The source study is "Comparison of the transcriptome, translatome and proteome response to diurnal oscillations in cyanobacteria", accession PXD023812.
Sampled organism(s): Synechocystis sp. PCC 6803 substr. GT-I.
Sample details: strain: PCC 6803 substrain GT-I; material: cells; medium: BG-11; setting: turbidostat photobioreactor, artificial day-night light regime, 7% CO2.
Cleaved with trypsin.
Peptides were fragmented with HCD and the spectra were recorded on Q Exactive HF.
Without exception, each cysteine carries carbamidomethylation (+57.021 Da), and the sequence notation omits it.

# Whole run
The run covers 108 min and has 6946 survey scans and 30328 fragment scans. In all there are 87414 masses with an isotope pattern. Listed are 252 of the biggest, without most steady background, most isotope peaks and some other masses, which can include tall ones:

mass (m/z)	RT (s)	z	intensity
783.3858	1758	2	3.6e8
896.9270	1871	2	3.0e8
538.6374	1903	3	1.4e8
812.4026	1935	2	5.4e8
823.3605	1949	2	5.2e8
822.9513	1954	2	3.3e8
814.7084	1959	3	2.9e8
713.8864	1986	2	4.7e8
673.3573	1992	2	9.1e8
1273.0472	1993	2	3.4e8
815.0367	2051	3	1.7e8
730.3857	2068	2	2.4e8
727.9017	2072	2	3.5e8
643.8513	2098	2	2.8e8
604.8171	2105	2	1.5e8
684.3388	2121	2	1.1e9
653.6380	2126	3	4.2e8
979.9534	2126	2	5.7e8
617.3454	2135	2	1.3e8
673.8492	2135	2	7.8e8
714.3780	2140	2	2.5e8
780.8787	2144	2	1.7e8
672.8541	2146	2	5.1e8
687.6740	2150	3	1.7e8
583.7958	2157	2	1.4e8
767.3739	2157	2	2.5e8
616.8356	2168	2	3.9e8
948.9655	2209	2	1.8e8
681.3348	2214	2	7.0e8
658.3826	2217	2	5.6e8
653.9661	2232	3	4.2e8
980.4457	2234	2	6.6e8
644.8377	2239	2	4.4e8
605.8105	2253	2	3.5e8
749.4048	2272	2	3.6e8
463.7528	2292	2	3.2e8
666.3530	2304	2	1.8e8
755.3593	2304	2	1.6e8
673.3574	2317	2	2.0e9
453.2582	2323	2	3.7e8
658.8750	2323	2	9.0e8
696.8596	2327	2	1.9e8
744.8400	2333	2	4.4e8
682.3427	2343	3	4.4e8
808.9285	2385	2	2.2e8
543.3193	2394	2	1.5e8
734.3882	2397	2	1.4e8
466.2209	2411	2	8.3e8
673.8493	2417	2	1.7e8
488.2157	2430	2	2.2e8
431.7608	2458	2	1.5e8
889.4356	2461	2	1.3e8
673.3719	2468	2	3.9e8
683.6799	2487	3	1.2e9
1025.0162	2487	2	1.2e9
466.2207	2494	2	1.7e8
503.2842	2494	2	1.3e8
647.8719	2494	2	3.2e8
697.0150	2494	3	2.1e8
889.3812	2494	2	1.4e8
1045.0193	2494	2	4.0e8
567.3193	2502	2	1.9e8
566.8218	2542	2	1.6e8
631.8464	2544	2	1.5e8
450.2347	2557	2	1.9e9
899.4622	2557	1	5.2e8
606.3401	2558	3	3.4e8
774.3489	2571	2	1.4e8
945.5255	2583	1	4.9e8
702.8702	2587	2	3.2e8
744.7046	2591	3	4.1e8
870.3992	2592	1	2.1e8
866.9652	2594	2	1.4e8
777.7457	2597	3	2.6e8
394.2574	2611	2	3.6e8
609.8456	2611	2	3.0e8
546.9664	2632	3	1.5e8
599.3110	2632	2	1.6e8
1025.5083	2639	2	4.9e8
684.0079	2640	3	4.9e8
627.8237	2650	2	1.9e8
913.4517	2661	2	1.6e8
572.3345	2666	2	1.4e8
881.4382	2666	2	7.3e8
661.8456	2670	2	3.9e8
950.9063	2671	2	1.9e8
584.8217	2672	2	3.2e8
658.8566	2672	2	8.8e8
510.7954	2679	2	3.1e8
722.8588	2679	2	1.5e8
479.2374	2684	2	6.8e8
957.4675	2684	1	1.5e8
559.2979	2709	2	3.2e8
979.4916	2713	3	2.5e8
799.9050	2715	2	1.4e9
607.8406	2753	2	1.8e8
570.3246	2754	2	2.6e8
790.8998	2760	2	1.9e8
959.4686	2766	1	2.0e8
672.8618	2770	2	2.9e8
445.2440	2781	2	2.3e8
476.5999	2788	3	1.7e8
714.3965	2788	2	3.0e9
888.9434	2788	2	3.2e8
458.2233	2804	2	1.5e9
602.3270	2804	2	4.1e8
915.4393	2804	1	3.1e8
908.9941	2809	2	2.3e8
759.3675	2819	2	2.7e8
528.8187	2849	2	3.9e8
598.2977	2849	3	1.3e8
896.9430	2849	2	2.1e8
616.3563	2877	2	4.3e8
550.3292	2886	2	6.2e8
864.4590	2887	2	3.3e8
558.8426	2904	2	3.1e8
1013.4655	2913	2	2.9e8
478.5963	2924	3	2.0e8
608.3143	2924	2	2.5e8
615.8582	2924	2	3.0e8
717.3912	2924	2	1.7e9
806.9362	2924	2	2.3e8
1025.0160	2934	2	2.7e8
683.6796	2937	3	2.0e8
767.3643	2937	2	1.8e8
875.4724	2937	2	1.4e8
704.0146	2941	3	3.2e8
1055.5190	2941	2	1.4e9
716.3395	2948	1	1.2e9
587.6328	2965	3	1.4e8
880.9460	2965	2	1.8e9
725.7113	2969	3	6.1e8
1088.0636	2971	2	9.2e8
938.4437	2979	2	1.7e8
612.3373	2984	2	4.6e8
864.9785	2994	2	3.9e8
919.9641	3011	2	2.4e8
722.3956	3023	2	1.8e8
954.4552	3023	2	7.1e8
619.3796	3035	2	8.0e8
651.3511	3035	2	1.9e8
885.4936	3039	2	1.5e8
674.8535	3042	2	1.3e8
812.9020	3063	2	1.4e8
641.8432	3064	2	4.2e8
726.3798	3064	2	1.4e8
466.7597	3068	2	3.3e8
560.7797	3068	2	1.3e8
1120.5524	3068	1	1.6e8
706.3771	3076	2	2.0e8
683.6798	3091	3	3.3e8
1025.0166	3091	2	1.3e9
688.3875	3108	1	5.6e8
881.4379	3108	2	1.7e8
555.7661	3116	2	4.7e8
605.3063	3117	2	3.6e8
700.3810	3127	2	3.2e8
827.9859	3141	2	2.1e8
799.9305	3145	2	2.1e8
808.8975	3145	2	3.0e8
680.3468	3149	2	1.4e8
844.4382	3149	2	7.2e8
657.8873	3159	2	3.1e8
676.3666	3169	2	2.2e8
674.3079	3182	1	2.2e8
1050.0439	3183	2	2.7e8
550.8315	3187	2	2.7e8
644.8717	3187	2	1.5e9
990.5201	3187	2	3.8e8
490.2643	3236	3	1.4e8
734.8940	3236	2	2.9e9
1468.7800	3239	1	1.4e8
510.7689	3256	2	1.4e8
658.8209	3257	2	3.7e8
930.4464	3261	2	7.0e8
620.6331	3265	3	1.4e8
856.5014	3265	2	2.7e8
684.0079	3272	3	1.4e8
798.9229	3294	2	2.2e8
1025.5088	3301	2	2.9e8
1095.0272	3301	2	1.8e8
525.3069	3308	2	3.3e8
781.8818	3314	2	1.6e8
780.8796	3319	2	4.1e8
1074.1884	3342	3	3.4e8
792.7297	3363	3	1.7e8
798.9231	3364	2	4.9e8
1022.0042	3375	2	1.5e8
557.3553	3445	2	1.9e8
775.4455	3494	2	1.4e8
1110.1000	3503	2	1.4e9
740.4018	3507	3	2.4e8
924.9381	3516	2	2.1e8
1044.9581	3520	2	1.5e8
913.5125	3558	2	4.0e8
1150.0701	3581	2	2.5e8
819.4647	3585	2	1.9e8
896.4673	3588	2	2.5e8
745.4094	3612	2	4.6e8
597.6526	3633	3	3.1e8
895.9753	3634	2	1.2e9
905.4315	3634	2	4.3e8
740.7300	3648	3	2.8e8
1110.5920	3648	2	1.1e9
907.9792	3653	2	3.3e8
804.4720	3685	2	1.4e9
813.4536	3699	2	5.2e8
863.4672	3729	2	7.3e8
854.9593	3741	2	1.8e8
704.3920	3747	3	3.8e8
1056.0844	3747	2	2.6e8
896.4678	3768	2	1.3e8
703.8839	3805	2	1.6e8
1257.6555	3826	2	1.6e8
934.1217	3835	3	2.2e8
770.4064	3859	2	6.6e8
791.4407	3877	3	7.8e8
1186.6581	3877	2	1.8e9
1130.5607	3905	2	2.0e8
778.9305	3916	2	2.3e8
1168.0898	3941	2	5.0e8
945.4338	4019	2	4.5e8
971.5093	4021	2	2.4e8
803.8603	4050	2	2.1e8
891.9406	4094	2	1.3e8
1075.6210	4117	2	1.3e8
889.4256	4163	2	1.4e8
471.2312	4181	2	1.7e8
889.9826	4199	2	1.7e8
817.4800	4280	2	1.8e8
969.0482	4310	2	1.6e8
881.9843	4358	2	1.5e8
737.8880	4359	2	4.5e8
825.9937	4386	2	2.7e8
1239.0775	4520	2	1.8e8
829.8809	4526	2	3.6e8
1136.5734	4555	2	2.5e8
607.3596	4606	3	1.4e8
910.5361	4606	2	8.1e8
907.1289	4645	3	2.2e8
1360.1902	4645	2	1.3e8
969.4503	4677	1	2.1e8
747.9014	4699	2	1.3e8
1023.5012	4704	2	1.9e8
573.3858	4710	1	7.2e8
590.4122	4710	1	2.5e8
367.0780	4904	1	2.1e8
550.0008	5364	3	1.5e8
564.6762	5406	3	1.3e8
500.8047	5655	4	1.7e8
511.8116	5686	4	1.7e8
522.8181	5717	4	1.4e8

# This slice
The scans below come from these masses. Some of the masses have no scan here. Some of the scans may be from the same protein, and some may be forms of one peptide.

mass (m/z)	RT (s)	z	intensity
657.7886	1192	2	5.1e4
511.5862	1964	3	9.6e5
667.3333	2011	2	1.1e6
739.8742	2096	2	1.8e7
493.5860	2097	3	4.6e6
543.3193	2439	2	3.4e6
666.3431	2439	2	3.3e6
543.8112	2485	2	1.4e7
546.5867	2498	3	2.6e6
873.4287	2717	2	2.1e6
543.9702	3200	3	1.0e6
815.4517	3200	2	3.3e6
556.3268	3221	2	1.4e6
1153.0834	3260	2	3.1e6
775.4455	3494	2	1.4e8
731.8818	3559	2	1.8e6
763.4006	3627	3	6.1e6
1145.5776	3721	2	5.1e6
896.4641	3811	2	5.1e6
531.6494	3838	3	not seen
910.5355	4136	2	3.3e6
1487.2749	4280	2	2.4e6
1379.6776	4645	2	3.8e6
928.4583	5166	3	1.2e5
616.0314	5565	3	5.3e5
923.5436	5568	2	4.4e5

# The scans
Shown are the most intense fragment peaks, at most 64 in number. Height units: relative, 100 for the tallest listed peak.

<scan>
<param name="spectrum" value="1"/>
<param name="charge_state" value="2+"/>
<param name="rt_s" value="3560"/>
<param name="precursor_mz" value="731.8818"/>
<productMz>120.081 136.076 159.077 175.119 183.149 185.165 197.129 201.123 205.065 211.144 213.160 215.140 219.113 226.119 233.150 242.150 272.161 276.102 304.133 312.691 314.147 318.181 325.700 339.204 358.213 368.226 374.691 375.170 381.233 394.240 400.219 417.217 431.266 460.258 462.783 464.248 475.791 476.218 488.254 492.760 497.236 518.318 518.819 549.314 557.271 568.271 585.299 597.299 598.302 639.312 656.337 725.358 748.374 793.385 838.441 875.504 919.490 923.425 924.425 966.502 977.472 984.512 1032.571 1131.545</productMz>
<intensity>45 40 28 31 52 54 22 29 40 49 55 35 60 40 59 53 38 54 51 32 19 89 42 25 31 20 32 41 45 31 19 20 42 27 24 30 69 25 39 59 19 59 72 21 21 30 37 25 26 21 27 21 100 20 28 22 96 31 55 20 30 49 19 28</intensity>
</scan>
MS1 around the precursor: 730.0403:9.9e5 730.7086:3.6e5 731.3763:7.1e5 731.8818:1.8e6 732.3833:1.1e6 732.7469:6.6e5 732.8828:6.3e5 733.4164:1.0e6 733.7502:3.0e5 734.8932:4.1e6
Top candidate: SALQNAASIAGM[Oxidation]VLT
Confidence: firm, 99%
Alternatives: n/a
Fragment assignments: 233.150 y2+, 159.077 b2+, 272.161 b3+, 400.219 b4+, 585.299 b6+, 656.337 b7+, 984.512 b11+, 1131.545 b12+, 215.140 y2-H2O+, 497.236 b5-NH3+, 568.271 b6-NH3+, 639.312 b7-NH3+, 725.358 b8-H2O+, 838.441 b9-H2O+, 966.502 b11-H2O+

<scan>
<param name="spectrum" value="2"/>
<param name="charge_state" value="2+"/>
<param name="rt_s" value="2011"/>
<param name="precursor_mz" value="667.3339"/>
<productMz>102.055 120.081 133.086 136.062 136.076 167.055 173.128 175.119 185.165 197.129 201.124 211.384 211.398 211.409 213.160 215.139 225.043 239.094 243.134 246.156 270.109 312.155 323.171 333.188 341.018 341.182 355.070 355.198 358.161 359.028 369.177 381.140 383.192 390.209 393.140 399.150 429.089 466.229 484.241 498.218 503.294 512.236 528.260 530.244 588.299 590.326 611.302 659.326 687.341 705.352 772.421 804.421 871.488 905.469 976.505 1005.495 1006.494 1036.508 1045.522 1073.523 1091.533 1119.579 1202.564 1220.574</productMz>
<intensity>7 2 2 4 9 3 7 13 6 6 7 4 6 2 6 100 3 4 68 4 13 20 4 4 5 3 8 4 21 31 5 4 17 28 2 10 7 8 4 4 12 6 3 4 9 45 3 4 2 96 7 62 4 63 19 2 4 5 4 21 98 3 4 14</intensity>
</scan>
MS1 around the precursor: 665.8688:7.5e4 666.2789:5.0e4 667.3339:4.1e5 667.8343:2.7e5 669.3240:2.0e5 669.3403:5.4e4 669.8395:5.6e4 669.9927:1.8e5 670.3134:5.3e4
Top candidate: LES[Formyl]ATVDSLGSAR
Confidence: good, 90%
Alternatives: n/a
Fragment assignments: 175.119 y1+, 246.156 y2+, 333.188 y3+, 390.209 y4+, 503.294 y5+, 590.326 y6+, 705.352 y7+, 804.421 y8+, 905.469 y9+, 976.505 y10+, 1091.533 y11+, 1220.574 y12+, 243.134 b2+, 358.161 b3+, 530.244 b5+, 687.341 y7-H2O+, 1073.523 y11-H2O+, 1202.564 y12-H2O+, 512.236 b5-H2O+, 611.302 b6-H2O+, 215.139 a2+, 173.128 internal-TV-CO, 201.124 internal-TV, 102.055 imm. E

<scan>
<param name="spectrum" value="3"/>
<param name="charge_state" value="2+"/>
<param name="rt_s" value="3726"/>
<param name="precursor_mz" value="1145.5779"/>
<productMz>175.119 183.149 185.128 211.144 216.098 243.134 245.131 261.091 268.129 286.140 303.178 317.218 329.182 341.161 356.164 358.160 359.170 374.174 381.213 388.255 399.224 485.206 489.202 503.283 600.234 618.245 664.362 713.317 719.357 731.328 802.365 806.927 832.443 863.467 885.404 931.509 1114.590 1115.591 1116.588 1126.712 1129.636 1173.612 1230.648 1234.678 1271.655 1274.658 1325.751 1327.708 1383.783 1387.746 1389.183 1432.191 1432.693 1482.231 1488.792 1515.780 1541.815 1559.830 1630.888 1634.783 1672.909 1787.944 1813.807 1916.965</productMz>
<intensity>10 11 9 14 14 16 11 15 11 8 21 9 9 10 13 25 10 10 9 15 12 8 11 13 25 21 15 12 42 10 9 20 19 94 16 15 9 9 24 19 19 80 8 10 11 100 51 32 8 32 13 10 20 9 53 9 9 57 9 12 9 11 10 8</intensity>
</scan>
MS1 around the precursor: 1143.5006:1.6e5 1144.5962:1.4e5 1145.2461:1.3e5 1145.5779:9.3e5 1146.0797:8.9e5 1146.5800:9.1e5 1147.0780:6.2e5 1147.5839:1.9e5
Top candidate: Q[Deamidated]MLEDIATLTGGQVISEDAGLK
Confidence: firm, 99%
Alternatives: n/a
Fragment assignments: 317.218 y3+, 388.255 y4+, 503.283 y5+, 719.357 y7+, 832.443 y8+, 931.509 y9+, 1116.588 y11+, 1173.612 y12+, 1274.658 y13+, 1387.746 y14+, 1488.792 y15+, 1559.830 y16+, 1672.909 y17+, 1787.944 y18+, 1916.965 y19+, 261.091 b2+, 374.174 b3+, 618.245 b5+, 731.328 b6+, 802.365 b7+, 1541.815 y16-H2O+, 356.164 b3-H2O+, 485.206 b4-H2O+, 600.234 b5-H2O+, 713.317 b6-H2O+, 885.404 b8-H2O+, 185.128 internal-IA, 216.098 internal-TGG, 243.134 internal-LE, 245.131 internal-ML, 329.182 internal-LTGG, 358.160 internal-LED, 489.202 internal-MLED

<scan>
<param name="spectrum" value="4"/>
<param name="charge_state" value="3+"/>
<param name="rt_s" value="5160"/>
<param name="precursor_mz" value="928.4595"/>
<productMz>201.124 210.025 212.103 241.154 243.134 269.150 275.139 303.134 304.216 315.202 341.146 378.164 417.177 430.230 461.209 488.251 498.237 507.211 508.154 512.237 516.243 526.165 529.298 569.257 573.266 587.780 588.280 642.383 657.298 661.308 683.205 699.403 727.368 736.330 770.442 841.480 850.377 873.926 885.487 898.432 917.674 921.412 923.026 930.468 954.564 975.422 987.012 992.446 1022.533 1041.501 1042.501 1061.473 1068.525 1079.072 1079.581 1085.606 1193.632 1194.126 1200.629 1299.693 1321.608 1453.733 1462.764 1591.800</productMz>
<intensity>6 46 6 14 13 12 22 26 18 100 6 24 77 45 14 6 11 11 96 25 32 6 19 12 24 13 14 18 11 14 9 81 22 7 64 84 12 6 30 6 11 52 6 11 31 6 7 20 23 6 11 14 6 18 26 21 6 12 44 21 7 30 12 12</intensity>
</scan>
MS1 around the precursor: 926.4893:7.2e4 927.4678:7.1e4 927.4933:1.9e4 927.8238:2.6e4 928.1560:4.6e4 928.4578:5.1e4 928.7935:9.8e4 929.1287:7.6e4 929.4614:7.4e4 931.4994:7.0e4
Top candidate: [Delta:H(2)C(2)]-EFNVGYNAASLEYVDMLAAGIVDPAK
Confidence: good, 90%
Alternatives: n/a
Fragment assignments: 315.202 y3+, 430.230 y4+, 529.298 y5+, 642.383 y6+, 699.403 y7+, 770.442 y8+, 841.480 y9+, 954.564 y10+, 1085.606 y11+, 1200.629 y12+, 1299.693 y13+, 1462.764 y14+, 1591.800 y15+, 303.134 b2+, 417.177 b3+, 516.243 b4+, 573.266 b5+, 736.330 b6+, 850.377 b7+, 921.412 b8+, 992.446 b9+, 1321.608 b12+, 201.124 y2-NH3+, 498.237 b4-H2O+, 975.422 b9-NH3+, 1061.473 b10-H2O+, 275.139 a2+, 488.251 a4+, 243.134 internal-LE, 378.164 internal-YVD, 507.211 internal-EYVD

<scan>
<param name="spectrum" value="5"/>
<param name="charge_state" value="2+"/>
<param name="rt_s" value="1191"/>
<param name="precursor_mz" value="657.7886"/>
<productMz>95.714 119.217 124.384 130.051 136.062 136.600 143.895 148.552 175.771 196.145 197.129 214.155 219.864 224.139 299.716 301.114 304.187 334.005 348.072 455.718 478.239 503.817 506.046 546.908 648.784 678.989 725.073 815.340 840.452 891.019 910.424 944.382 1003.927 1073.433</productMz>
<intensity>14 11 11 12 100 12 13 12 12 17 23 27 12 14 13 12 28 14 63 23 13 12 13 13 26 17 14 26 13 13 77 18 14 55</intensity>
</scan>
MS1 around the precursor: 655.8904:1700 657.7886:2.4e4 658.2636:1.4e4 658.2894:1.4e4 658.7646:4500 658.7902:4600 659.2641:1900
Top candidate: QIEETDSSYDK
Confidence: good, 90%
Alternatives: n/a
Fragment assignments: 815.340 y7+, 944.382 y8+, 1073.433 y9+, 224.139 b2-H2O+, 214.155 a2+, 648.784 parent-H2O++

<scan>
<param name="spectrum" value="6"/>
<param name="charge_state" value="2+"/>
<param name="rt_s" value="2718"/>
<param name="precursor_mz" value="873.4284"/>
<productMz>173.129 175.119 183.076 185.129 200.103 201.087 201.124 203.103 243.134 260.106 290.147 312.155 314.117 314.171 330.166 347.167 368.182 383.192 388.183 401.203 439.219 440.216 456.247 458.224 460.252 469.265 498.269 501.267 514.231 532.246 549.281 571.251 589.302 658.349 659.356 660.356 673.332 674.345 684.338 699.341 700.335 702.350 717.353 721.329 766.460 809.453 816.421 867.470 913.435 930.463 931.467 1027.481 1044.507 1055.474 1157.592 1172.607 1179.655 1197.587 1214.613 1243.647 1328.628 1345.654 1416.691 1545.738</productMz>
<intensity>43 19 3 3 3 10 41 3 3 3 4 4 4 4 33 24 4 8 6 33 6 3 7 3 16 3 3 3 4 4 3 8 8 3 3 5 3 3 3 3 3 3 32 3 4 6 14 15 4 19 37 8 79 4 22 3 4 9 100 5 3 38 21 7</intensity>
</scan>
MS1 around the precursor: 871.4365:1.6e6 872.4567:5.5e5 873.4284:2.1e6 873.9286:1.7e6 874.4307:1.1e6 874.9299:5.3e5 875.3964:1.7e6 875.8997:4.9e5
Top candidate: SLEAMGINNVQELGDR
Confidence: firm, 99%
Alternatives: n/a
Fragment assignments: 175.119 y1+, 290.147 y2+, 347.167 y3+, 460.252 y4+, 717.353 y6+, 816.421 y7+, 930.463 y8+, 1044.507 y9+, 1157.592 y10+, 1214.613 y11+, 1345.654 y12+, 673.332 y12++, 1416.691 y13+, 1545.738 y14+, 201.124 b2+, 330.166 b3+, 401.203 b4+, 532.246 b5+, 702.350 b7+, 699.341 y6-H2O+, 913.435 y8-NH3+, 1027.481 y9-NH3+, 1197.587 y11-NH3+, 1328.628 y12-NH3+, 312.155 b3-H2O+, 383.192 b4-H2O+, 514.231 b5-H2O+, 571.251 b6-H2O+, 684.338 b7-H2O+, 173.129 a2+, 183.076 internal-EA-H2O, 201.087 internal-EA, 243.134 internal-LE, 260.106 internal-AMG, 314.171 internal-LEA

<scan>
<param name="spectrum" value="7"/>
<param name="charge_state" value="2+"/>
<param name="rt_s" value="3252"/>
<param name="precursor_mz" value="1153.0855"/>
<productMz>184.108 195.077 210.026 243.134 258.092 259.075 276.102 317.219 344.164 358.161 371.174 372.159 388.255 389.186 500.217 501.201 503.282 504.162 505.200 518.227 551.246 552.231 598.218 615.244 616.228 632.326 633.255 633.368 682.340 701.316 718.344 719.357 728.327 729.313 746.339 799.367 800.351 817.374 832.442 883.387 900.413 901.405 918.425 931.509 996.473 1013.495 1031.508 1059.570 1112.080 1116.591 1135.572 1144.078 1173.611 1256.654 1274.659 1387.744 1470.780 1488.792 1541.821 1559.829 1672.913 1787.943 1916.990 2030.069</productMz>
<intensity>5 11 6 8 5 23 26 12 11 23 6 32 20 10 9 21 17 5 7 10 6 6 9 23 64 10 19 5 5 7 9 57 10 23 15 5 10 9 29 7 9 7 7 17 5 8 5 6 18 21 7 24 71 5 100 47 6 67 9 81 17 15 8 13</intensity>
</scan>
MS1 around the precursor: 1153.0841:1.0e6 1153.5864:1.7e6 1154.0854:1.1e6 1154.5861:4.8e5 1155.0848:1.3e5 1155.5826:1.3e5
Relative to scan 3, this peptide measures about 15.02 Da heavier. The peaks in common include that scan's y12+, y13+, y14+, y15+, y16+, y17+, y18+ and y19+. Moved by the same mass: scan 3's b2+ to 276.102, b3+ to 389.186, b5+ to 633.255, b6+ to 746.339, b7+ to 817.374.
Top candidate: QM[Oxidation]LEDIATLTGGQVISEDAGLK
Confidence: firm, 99%
Alternatives: n/a
Fragment assignments: 317.219 y3+, 388.255 y4+, 503.282 y5+, 632.326 y6+, 719.357 y7+, 832.442 y8+, 931.509 y9+, 1059.570 y10+, 1116.591 y11+, 1173.611 y12+, 1274.659 y13+, 1387.744 y14+, 1488.792 y15+, 1559.829 y16+, 1672.913 y17+, 1787.943 y18+, 1916.990 y19+, 2030.069 y20+, 276.102 b2+, 389.186 b3+, 518.227 b4+, 633.255 b5+, 746.339 b6+, 817.374 b7+, 918.425 b8+, 1031.508 b9+, 1256.654 y13-H2O+, 1470.780 y15-H2O+, 1541.821 y16-H2O+, 258.092 b2-H2O+, 259.075 b2-NH3+, 371.174 b3-H2O+, 372.159 b3-NH3+, 500.217 b4-H2O+, 501.201 b4-NH3+, 615.244 b5-H2O+, 616.228 b5-NH3+, 682.340 b6-CH4SO+, 728.327 b6-H2O+, 729.313 b6-NH3+, 799.367 b7-H2O+, 800.351 b7-NH3+, 900.413 b8-H2O+, 901.405 b8-NH3+, 1013.495 b9-H2O+, 718.344 a6+, 1144.078 parent-H2O++, 243.134 internal-LE, 358.161 internal-LED, 505.200 internal-M[Oxidation]LED

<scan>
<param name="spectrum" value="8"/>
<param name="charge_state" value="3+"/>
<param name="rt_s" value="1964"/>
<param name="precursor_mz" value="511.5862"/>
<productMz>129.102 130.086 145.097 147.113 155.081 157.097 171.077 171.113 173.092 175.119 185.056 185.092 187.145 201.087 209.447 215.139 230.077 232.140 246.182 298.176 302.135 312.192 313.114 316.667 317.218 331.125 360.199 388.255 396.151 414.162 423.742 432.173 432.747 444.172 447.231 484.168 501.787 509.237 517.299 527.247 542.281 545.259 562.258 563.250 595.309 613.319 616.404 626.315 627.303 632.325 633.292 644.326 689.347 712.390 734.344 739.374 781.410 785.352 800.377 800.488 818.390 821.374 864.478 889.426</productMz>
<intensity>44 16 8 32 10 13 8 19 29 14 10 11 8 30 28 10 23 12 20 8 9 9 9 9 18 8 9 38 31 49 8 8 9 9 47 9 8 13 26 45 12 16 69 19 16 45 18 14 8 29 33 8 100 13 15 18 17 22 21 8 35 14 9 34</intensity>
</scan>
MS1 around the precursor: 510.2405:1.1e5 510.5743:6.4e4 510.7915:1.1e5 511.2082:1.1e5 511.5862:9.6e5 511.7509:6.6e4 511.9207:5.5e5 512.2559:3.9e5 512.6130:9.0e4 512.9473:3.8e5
Top candidate: DNTTIVAEGN[Deamidated]EAAVK
Confidence: firm, 99%
Alternatives: n/a
Fragment assignments: 147.113 y1+, 246.182 y2+, 317.218 y3+, 388.255 y4+, 517.299 y5+, 632.325 y6+, 316.667 y6++, 689.347 y7+, 818.390 y8+, 889.426 y9+, 230.077 b2+, 331.125 b3+, 432.173 b4+, 545.259 b5+, 644.326 b6+, 129.102 y1-H2O+, 130.086 y1-NH3+, 800.377 y8-H2O+, 313.114 b3-H2O+, 414.162 b4-H2O+, 527.247 b5-H2O+, 626.315 b6-H2O+, 627.303 b6-NH3+, 171.113 internal-VA, 173.092 internal-AE-CO, 187.145 internal-TI-CO, 201.087 internal-AE, 215.139 internal-TI

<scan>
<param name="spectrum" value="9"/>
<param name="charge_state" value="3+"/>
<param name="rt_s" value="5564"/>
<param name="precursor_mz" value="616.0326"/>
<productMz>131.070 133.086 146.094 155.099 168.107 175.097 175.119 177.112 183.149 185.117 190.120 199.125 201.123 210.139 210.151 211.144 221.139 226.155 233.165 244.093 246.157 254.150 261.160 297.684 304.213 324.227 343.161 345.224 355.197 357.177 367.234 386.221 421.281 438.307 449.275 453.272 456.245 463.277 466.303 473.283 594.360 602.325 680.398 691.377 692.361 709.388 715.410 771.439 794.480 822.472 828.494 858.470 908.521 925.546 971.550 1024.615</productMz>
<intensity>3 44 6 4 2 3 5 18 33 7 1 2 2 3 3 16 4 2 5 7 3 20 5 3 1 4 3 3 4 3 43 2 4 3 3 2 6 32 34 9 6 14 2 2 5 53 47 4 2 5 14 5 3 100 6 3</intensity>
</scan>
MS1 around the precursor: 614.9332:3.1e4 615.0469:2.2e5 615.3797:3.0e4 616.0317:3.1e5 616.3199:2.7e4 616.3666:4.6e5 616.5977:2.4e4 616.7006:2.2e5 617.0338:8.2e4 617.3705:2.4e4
Top candidate: [Delta:H(2)C(2)]-INLVQDLVPILEQVAR
Confidence: good, 90%
Alternatives: n/a
Fragment assignments: 175.119 y1+, 246.157 y2+, 345.224 y3+, 473.283 y4+, 602.325 y5+, 715.410 y6+, 828.494 y7+, 925.546 y8+, 463.277 y8++, 1024.615 y9+, 254.150 b2+, 367.234 b3+, 466.303 b4+, 594.360 b5+, 709.388 b6+, 822.472 b7+, 908.521 y8-NH3+, 449.275 b4-NH3+, 691.377 b6-H2O+, 692.361 b6-NH3+, 226.155 a2+, 438.307 a4+, 794.480 a7+, 183.149 internal-PI-CO, 211.144 internal-PI, 244.093 internal-QD, 324.227 internal-PIL, 343.161 internal-VQD, 357.177 internal-QDL, 453.272 internal-PILE, 456.245 internal-LVQD, 680.398 internal-PILEQV

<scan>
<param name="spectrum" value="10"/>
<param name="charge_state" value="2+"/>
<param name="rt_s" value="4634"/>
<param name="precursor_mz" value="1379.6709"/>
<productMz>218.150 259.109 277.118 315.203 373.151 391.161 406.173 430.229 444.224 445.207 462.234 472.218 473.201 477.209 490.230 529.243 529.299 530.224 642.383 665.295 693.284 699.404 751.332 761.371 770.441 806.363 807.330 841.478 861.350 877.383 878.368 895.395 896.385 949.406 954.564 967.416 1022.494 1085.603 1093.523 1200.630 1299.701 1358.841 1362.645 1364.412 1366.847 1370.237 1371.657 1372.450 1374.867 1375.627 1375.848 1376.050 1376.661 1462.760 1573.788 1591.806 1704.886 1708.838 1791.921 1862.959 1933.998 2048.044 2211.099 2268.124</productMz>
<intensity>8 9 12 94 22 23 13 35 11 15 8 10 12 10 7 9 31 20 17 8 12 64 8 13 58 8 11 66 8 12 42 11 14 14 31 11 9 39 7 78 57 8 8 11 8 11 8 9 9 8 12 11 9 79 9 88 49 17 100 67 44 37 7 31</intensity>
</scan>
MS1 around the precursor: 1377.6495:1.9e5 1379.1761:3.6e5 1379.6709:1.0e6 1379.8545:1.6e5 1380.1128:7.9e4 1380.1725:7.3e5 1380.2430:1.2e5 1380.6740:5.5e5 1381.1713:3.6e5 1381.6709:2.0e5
Top candidate: EFNVGYNAASLEYVDMLAAGIVDPAK picked at isotope +1
Confidence: fair, 75%
Alternatives: n/a
Fragment assignments: 218.150 y2+, 315.203 y3+, 430.229 y4+, 529.299 y5+, 642.383 y6+, 699.404 y7+, 770.441 y8+, 841.478 y9+, 954.564 y10+, 1085.603 y11+, 1200.630 y12+, 1299.701 y13+, 1462.760 y14+, 1591.806 y15+, 1704.886 y16+, 1791.921 y17+, 1862.959 y18+, 1933.998 y19+, 2048.044 y20+, 2211.099 y21+, 2268.124 y22+, 277.118 b2+, 391.161 b3+, 490.230 b4+, 895.395 b8+, 1573.788 y15-H2O+, 259.109 b2-H2O+, 373.151 b3-H2O+, 472.218 b4-H2O+, 473.201 b4-NH3+, 529.243 b5-H2O+, 530.224 b5-NH3+, 693.284 b6-NH3+, 807.330 b7-NH3+, 877.383 b8-H2O+, 878.368 b8-NH3+, 949.406 b9-NH3+, 462.234 a4+, 406.173 internal-GYNA

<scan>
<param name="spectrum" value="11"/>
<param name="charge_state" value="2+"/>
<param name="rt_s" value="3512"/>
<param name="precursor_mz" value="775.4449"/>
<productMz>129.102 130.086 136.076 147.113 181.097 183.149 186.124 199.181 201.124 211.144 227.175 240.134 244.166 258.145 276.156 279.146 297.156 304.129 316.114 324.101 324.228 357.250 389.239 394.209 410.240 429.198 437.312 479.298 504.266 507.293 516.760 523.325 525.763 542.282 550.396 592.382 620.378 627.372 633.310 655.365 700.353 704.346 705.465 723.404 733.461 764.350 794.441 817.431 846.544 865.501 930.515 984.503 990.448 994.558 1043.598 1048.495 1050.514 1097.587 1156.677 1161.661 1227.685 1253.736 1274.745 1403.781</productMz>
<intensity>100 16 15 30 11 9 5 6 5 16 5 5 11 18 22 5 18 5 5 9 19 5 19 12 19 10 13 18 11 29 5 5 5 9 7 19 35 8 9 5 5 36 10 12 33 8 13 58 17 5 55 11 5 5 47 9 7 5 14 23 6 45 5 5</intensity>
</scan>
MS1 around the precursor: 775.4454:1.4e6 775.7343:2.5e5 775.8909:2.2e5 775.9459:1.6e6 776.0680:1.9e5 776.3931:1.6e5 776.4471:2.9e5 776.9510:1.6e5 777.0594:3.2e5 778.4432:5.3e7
Top candidate: [Gln->pyro-Glu]-QGKPLLIIAEDIEK
Confidence: firm, 99%
Alternatives: n/a
Fragment assignments: 147.113 y1+, 276.156 y2+, 389.239 y3+, 504.266 y4+, 633.310 y5+, 704.346 y6+, 817.431 y7+, 930.515 y8+, 1043.598 y9+, 1156.677 y10+, 1253.736 y11+, 627.372 y11++, 297.156 b3+, 394.209 b4+, 507.293 b5+, 620.378 b6+, 733.461 b7+, 846.544 b8+, 1161.661 b11+, 1274.745 b12+, 1403.781 b13+, 129.102 y1-H2O+, 130.086 y1-NH3+, 258.145 y2-H2O+, 279.146 b3-H2O+, 479.298 a5+, 592.382 a6+, 705.465 a7+, 183.149 internal-PL-CO, 186.124 internal-GK, 199.181 internal-LL-CO, 211.144 internal-PL, 227.175 internal-LL, 316.114 internal-AED, 324.228 internal-PLL, 429.198 internal-IAED, 437.312 internal-PLLI, 550.396 internal-PLLII

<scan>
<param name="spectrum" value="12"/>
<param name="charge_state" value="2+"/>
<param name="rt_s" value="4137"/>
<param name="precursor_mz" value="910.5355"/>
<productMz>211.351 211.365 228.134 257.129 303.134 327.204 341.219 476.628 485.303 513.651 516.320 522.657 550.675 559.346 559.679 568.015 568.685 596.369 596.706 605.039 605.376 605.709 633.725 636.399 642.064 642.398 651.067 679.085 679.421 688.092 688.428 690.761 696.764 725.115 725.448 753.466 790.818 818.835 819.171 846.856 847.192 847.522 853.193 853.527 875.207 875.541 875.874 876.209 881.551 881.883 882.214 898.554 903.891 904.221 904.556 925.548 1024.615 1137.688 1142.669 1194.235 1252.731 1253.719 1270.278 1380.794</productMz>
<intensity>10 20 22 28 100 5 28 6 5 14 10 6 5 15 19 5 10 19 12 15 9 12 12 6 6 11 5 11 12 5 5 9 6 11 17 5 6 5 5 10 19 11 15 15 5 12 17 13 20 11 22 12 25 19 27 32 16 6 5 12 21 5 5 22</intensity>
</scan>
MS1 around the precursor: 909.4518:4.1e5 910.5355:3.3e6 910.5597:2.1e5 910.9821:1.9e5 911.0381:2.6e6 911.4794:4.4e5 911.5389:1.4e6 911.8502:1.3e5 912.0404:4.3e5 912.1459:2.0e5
Compared with scan 9, this peptide measures about 26.02 Da lighter. Recurring here: that scan's y8+ and y9+. Shifted by that mass: that scan's b2+ to 228.134, b3+ to 341.219.
Top candidate: INLVQDLVPILEQVAR
Confidence: good, 90%
Alternatives: n/a
Fragment assignments: 925.548 y8+, 1024.615 y9+, 1252.731 y11+, 1380.794 y12+, 228.134 b2+, 341.219 b3+

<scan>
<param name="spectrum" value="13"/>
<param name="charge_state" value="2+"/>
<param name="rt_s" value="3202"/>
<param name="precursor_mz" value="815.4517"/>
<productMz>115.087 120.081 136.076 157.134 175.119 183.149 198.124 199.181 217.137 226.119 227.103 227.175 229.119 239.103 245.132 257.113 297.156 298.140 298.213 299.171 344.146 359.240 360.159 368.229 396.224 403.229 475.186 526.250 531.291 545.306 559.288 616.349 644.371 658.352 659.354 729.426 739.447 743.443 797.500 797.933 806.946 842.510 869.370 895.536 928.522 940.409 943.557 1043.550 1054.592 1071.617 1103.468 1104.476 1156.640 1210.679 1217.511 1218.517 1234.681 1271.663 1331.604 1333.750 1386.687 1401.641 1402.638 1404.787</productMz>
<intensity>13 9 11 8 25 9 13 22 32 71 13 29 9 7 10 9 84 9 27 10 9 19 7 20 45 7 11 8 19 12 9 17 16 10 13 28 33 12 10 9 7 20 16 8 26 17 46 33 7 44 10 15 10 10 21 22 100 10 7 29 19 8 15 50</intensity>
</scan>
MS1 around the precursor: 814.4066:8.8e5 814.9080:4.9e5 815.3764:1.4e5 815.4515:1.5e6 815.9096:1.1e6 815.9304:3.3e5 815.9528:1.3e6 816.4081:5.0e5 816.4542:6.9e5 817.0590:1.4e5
Top candidate: PQAVYQTLLAADALR
Confidence: firm, 99%
Alternatives: n/a
Fragment assignments: 175.119 y1+, 359.240 y3+, 545.306 y5+, 729.426 y7+, 842.510 y8+, 943.557 y9+, 1071.617 y10+, 1234.681 y11+, 1333.750 y12+, 1404.787 y13+, 226.119 b2+, 297.156 b3+, 396.224 b4+, 559.288 b5+, 1156.640 b11+, 1271.663 b12+, 1054.592 y10-NH3+, 198.124 a2+, 368.229 a4+, 531.291 a5+, 806.946 parent-NH3++, 199.181 internal-LL-CO, 227.175 internal-LL, 298.213 internal-LLA, 299.171 internal-QAV, 136.076 imm. Y

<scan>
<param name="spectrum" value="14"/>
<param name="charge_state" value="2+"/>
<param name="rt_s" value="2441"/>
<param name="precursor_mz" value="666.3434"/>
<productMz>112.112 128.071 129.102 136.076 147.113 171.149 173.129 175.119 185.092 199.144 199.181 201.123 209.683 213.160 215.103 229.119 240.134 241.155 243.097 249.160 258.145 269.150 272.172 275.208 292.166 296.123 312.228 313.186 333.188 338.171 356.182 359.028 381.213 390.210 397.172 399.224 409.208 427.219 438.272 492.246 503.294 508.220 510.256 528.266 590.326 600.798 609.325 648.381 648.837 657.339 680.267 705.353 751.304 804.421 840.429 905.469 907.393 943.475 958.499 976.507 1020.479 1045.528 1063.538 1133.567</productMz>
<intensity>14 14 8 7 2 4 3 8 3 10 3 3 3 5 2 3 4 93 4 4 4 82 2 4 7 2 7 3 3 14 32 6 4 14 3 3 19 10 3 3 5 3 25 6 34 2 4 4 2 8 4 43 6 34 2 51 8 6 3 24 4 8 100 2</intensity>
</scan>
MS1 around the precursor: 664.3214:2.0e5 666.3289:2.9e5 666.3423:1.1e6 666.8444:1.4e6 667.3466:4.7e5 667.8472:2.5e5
Relative to scan 2, the neutral mass is about 1.98 Da lighter. Shared peaks include that scan's y3+, y4+, y5+, y6+, y7+, y8+, y9+ and y10+. Moved by the same mass: that scan's b3+ to 356.182, b5+ to 528.266.
Top candidate: [Delta:H(2)C(2)]-LESATVDSLGSAR
Confidence: fair, 80%
Alternatives: n/a
Fragment assignments: 175.119 y1+, 333.188 y3+, 390.210 y4+, 503.294 y5+, 590.326 y6+, 705.353 y7+, 804.421 y8+, 905.469 y9+, 976.507 y10+, 1063.538 y11+, 269.150 b2+, 356.182 b3+, 427.219 b4+, 528.266 b5+, 958.499 y10-H2O+, 1045.528 y11-H2O+, 338.171 b3-H2O+, 409.208 b4-H2O+, 510.256 b5-H2O+, 609.325 b6-H2O+, 112.112 a1+, 241.155 a2+, 399.224 a4+, 657.339 parent-H2O++, 173.129 internal-TV-CO, 201.123 internal-TV, 215.103 internal-VD, 240.134 internal-SLG-H2O, 258.145 internal-SLG

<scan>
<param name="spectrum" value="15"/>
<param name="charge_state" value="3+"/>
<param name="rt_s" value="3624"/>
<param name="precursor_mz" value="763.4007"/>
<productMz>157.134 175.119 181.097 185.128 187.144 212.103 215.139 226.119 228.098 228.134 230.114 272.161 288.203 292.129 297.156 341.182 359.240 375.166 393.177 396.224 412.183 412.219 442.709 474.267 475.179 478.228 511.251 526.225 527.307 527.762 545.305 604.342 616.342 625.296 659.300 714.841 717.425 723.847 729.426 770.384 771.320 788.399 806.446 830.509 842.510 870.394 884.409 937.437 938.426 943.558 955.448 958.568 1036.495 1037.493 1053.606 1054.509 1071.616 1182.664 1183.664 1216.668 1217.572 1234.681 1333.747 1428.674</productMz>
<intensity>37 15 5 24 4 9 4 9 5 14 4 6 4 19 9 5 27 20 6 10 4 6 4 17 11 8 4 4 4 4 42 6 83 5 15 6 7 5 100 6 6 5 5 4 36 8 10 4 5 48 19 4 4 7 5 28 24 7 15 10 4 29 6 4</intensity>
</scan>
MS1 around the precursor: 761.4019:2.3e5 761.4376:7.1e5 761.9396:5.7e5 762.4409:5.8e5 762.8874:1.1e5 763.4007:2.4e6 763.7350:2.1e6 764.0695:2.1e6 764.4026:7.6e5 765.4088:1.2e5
Against scan 13, this peptide measures about 658.29 Da heavier. Shared peaks include that scan's y3+, y5+, y7+, y8+, y9+, y10+, y11+ and y12+. Moved by the same mass: that scan's b2+ to 884.409 (b9+ here), b3+ to 955.448 (b10+ here), b4+ to 1054.509 (b11+ here), b5+ to 1217.572 (b12+ here).
Top candidate: AISSANDPQAVYQTLLAADALR
Confidence: firm, 99%
Alternatives: n/a
Fragment assignments: 175.119 y1+, 288.203 y2+, 359.240 y3+, 474.267 y4+, 545.305 y5+, 616.342 y6+, 729.426 y7+, 842.510 y8+, 943.558 y9+, 1071.616 y10+, 1234.681 y11+, 1333.747 y12+, 185.128 b2+, 272.161 b3+, 659.300 b7+, 884.409 b9+, 955.448 b10+, 1054.509 b11+, 1217.572 b12+, 1053.606 y10-H2O+, 527.307 y10-H2O++, 1216.668 y11-H2O+, 806.446 y15-H2O++, 341.182 b4-H2O+, 412.219 b5-H2O+, 937.437 b10-H2O+, 938.426 b10-NH3+, 1037.493 b11-NH3+, 1428.674 b14-H2O+, 157.134 a2+, 187.144 internal-TL-CO, 212.103 internal-QT-H2O, 215.139 internal-TL, 226.119 internal-PQ, 230.114 internal-QT, 292.129 internal-YQ, 297.156 internal-PQA, 375.166 internal-YQT-H2O, 393.177 internal-YQT, 396.224 internal-PQAV, 412.183 internal-DPQA

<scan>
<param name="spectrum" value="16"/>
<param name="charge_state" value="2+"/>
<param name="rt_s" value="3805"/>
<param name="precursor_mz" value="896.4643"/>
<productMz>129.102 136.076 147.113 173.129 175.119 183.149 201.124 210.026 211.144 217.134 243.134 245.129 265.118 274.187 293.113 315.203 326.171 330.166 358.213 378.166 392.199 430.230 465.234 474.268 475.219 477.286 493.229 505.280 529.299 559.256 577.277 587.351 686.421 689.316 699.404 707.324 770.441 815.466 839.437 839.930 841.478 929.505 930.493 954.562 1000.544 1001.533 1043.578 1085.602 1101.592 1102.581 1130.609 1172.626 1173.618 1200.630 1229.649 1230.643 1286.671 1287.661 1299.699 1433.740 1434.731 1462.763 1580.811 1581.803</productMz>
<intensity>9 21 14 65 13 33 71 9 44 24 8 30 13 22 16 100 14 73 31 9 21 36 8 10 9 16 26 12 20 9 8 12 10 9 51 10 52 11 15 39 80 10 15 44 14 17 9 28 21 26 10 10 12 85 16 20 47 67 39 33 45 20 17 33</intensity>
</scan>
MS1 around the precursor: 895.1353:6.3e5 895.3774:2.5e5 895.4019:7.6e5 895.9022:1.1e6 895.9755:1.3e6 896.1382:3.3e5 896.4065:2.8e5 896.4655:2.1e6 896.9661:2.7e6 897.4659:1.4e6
Compared with scan 4, the neutral mass is about 991.44 Da lighter. Shared peaks include that scan's y7+, y8+, y9+, y10+, y11+, y12+, y13+ and y14+. Shifted by that mass: scan 4's b12+ to 330.166 (b3+ here).
Top candidate: SLEYVDMLAAGIVDPAK
Confidence: firm, 99%
Alternatives: n/a
Fragment assignments: 147.113 y1+, 315.203 y3+, 430.230 y4+, 529.299 y5+, 699.404 y7+, 770.441 y8+, 841.478 y9+, 954.562 y10+, 1085.602 y11+, 1200.630 y12+, 1299.699 y13+, 1462.763 y14+, 201.124 b2+, 330.166 b3+, 493.229 b4+, 707.324 b6+, 129.102 y1-H2O+, 475.219 b4-H2O+, 689.316 b6-H2O+, 173.129 a2+, 465.234 a4+, 243.134 internal-LE, 265.118 internal-EY-CO, 293.113 internal-EY, 378.166 internal-YVD, 136.076 imm. Y

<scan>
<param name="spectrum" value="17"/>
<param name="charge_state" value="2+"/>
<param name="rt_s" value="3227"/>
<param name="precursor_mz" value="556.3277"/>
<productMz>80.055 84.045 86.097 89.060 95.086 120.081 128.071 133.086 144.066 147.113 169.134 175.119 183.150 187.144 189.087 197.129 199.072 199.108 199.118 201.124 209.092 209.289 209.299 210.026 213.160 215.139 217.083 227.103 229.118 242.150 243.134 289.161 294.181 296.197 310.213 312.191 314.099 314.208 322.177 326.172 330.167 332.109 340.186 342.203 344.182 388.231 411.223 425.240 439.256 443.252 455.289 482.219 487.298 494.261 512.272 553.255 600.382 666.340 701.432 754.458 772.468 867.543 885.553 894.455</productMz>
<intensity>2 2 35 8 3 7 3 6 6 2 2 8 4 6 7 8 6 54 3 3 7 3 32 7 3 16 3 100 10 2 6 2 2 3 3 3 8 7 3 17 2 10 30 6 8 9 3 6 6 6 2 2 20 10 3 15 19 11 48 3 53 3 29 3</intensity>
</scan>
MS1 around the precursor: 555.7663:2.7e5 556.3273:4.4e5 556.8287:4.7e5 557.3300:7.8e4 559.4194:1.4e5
Top candidate: [Delta:H(2)C(2)]-EALATLVVNR
Confidence: fair, 80%
Alternatives: n/a
Fragment assignments: 175.119 y1+, 289.161 y2+, 388.231 y3+, 487.298 y4+, 600.382 y5+, 701.432 y6+, 772.468 y7+, 885.553 y8+, 227.103 b2+, 340.186 b3+, 411.223 b4+, 512.272 b5+, 754.458 y7-H2O+, 867.543 y8-H2O+, 209.092 b2-H2O+, 322.177 b3-H2O+, 494.261 b5-H2O+, 128.071 a1+, 199.108 a2+, 312.191 a3+, 187.144 internal-TL-CO, 197.129 internal-TL-H2O, 213.160 internal-LV, 215.139 internal-TL, 296.197 internal-TLV-H2O, 314.208 internal-TLV, 84.045 imm. E-H2O, 86.097 imm. L/I

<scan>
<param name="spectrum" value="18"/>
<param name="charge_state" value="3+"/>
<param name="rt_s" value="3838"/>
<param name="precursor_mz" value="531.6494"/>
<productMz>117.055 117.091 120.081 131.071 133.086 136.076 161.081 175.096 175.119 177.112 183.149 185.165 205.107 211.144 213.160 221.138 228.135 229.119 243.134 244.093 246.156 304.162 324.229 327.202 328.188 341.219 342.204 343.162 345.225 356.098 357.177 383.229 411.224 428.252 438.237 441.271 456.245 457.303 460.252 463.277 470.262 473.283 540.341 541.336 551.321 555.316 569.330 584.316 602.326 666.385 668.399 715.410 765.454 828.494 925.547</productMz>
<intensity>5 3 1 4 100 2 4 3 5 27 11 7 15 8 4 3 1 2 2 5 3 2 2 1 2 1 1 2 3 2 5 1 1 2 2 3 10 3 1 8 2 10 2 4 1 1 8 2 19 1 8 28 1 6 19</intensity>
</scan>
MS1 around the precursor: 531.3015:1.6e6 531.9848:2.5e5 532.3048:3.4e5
Relative to scan 9, this peptide measures about 253.15 Da lighter. The peaks in common include that scan's y2+, y3+, y4+, y5+, y6+, y7+, y8+ and y8++. Shifted by that mass: scan 9's b4+ to 213.160 (b2+ here), b5+ to 341.219 (b3+ here), b6+ to 456.245 (b4+ here), b7+ to 569.330 (b5+ here).
Top candidate: LVQDLVPILEQVAR
Confidence: firm, 99%
Alternatives: n/a
Fragment assignments: 175.119 y1+, 246.156 y2+, 345.225 y3+, 473.283 y4+, 602.326 y5+, 715.410 y6+, 828.494 y7+, 925.547 y8+, 463.277 y8++, 213.160 b2+, 341.219 b3+, 456.245 b4+, 569.330 b5+, 668.399 b6+, 765.454 b7+, 584.316 y5-H2O+, 438.237 b4-H2O+, 551.321 b5-H2O+, 185.165 a2+, 428.252 a4+, 541.336 a5+, 324.229 internal-PIL, 328.188 internal-DLV, 343.162 internal-VQD, 357.177 internal-QDL, 470.262 internal-LEQV

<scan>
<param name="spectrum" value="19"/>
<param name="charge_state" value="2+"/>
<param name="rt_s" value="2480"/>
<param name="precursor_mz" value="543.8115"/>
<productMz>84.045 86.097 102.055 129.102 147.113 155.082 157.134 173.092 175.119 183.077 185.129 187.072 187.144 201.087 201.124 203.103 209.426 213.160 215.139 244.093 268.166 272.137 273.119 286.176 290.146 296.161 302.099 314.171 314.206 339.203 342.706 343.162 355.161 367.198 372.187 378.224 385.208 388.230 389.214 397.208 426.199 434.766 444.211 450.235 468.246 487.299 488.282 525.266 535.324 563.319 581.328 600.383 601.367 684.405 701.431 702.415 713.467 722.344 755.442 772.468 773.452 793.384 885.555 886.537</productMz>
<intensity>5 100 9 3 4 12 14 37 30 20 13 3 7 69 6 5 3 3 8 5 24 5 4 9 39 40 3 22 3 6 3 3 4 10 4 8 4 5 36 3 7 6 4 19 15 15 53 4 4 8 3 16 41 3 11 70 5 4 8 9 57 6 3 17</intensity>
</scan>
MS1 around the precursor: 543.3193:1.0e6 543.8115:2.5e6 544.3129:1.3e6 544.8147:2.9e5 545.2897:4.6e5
Top candidate: EALATLVVN[Deamidated]R
Confidence: firm, 99%
Alternatives: n/a
Fragment assignments: 175.119 y1+, 290.146 y2+, 389.214 y3+, 488.282 y4+, 601.367 y5+, 702.415 y6+, 773.452 y7+, 886.537 y8+, 201.087 b2+, 314.171 b3+, 385.208 b4+, 272.137 y2-H2O+, 273.119 y2-NH3+, 372.187 y3-NH3+, 684.405 y6-H2O+, 342.706 y6-H2O++, 755.442 y7-H2O+, 378.224 y7-H2O++, 434.766 y8-H2O++, 183.077 b2-H2O+, 296.161 b3-H2O+, 367.198 b4-H2O+, 468.246 b5-H2O+, 581.328 b6-H2O+, 102.055 a1+, 173.092 a2+, 286.176 a3+, 157.134 internal-AL-CO, 185.129 internal-AL, 187.144 internal-TL-CO, 213.160 internal-LV, 215.139 internal-TL, 314.206 internal-TLV, 84.045 imm. E-H2O, 86.097 imm. L/I

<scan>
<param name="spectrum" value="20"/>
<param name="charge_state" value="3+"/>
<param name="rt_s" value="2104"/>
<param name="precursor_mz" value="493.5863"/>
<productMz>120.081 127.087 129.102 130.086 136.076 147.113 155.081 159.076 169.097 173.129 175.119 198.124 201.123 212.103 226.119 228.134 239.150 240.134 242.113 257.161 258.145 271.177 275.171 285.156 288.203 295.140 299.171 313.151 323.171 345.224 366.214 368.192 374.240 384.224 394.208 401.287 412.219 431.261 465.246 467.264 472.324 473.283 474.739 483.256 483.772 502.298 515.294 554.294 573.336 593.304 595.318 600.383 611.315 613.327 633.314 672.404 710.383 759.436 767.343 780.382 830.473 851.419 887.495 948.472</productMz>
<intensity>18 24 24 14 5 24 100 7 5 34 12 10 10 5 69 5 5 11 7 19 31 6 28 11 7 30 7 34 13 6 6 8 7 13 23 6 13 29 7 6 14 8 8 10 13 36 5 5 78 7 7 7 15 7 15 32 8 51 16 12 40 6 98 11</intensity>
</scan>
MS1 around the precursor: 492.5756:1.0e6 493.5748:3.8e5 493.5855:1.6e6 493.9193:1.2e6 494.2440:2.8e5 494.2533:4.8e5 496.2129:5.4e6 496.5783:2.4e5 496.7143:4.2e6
Top candidate: TVASTAPAFCQGIR
Confidence: good, 90%
Alternatives: n/a
Fragment assignments: 175.119 y1+, 288.203 y2+, 345.224 y3+, 473.283 y4+, 633.314 y5+, 780.382 y6+, 851.419 y7+, 948.472 y8+, 474.739 y8++, 201.123 b2+, 271.177 y2-NH3+, 173.129 a2+, 120.081 imm. F

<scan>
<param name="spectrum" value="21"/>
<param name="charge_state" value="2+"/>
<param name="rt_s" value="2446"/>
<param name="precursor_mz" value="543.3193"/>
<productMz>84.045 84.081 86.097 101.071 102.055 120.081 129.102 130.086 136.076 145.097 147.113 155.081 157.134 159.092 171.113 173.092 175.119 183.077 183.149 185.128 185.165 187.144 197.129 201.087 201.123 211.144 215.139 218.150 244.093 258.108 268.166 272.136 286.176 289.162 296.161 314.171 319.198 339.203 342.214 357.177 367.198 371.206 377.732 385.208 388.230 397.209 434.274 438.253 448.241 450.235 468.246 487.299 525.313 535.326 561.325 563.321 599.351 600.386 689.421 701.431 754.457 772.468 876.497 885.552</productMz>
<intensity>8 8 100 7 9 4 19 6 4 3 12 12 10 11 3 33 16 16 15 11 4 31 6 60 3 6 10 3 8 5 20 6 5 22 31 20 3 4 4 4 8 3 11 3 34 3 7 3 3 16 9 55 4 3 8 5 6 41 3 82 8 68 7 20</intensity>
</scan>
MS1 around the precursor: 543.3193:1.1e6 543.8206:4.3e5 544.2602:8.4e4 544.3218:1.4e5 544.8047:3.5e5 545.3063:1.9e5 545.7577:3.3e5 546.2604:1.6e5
Relative to scan 19, this peptide measures about 0.98 Da lighter. Shared peaks include that scan's b2+, b3+, b4+ and y1+. Shifted by that mass: that scan's y2+ to 289.162, y3+ to 388.230, y4+ to 487.299, y5+ to 600.386, y6+ to 701.431.
Top candidate: EALATLVVNR
Confidence: firm, 99%
Alternatives: n/a
Fragment assignments: 175.119 y1+, 289.162 y2+, 388.230 y3+, 487.299 y4+, 600.386 y5+, 701.431 y6+, 772.468 y7+, 885.552 y8+, 201.087 b2+, 314.171 b3+, 385.208 b4+, 272.136 y2-NH3+, 371.206 y3-NH3+, 342.214 y6-H2O++, 754.457 y7-H2O+, 377.732 y7-H2O++, 434.274 y8-H2O++, 183.077 b2-H2O+, 296.161 b3-H2O+, 367.198 b4-H2O+, 468.246 b5-H2O+, 102.055 a1+, 173.092 a2+, 286.176 a3+, 157.134 internal-AL-CO, 185.128 internal-AL, 187.144 internal-TL-CO, 197.129 internal-TL-H2O, 215.139 internal-TL, 84.045 imm. E-H2O, 86.097 imm. L/I

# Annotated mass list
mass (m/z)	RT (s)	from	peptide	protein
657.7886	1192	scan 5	QIEETDSSYDK	groEL1
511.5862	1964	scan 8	DNTTIVAEGN[Deamidated]EAAVK	groEL1
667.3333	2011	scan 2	LES[Formyl]ATVDSLGSAR	groEL1
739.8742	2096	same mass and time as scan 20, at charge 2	TVASTAPAFCQGIR	Sll0529 protein (Q55517)
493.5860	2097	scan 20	TVASTAPAFCQGIR	Sll0529 protein (Q55517)
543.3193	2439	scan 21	EALATLVVNR	groEL1
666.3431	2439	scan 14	[Delta:H(2)C(2)]-LESATVDSLGSAR (uncertain)	groEL1, if the peptide is right
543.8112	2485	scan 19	EALATLVVN[Deamidated]R	groEL1
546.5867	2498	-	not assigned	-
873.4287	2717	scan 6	SLEAMGINNVQELGDR	Sll0529 protein (Q55517)
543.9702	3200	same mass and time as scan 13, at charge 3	PQAVYQTLLAADALR	Sll0529 protein (Q55517)
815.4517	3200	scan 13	PQAVYQTLLAADALR	Sll0529 protein (Q55517)
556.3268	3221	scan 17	[Delta:H(2)C(2)]-EALATLVVNR (uncertain)	groEL1, if the peptide is right
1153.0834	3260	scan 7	QM[Oxidation]LEDIATLTGGQVISEDAGLK	groEL1
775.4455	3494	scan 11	[Gln->pyro-Glu]-QGKPLLIIAEDIEK	groEL1
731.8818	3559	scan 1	SALQNAASIAGM[Oxidation]VLT	groEL1 (or a close relative)
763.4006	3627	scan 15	AISSANDPQAVYQTLLAADALR	Sll0529 protein (Q55517)
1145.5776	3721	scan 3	Q[Deamidated]MLEDIATLTGGQVISEDAGLK	groEL1
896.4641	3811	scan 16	SLEYVDMLAAGIVDPAK	groEL1
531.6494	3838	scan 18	LVQDLVPILEQVAR	groEL1
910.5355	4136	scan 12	INLVQDLVPILEQVAR	groEL1
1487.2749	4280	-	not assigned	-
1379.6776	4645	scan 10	EFNVGYNAASLEYVDMLAAGIVDPAK picked at isotope +1 (uncertain)	groEL1, if the peptide is right
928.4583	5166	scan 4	[Delta:H(2)C(2)]-EFNVGYNAASLEYVDMLAAGIVDPAK	groEL1
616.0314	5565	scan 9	[Delta:H(2)C(2)]-INLVQDLVPILEQVAR	groEL1
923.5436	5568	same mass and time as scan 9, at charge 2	[Delta:H(2)C(2)]-INLVQDLVPILEQVAR	groEL1

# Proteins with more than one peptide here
- Scans 1, 2, 3, 4, 5, 7, 8, 9, 11, 12, 16, 18, 19 and 21: 11 peptides of Chaperonin GroEL 1 (groEL1, Q05972). These scans cover residues 226-265, 286-320, 327-341, 350-360, 473-498 and 502-516 of its 541 residues. 1 of the peptides could also come from a close relative. Scans 10, 14 and 17 may belong here too.
- Scans 6, 13, 15 and 20: 4 peptides of Sll0529 protein (sll0529, Q55517). These scans cover residues 2-15, 39-60 and 116-131 of its 731 residues.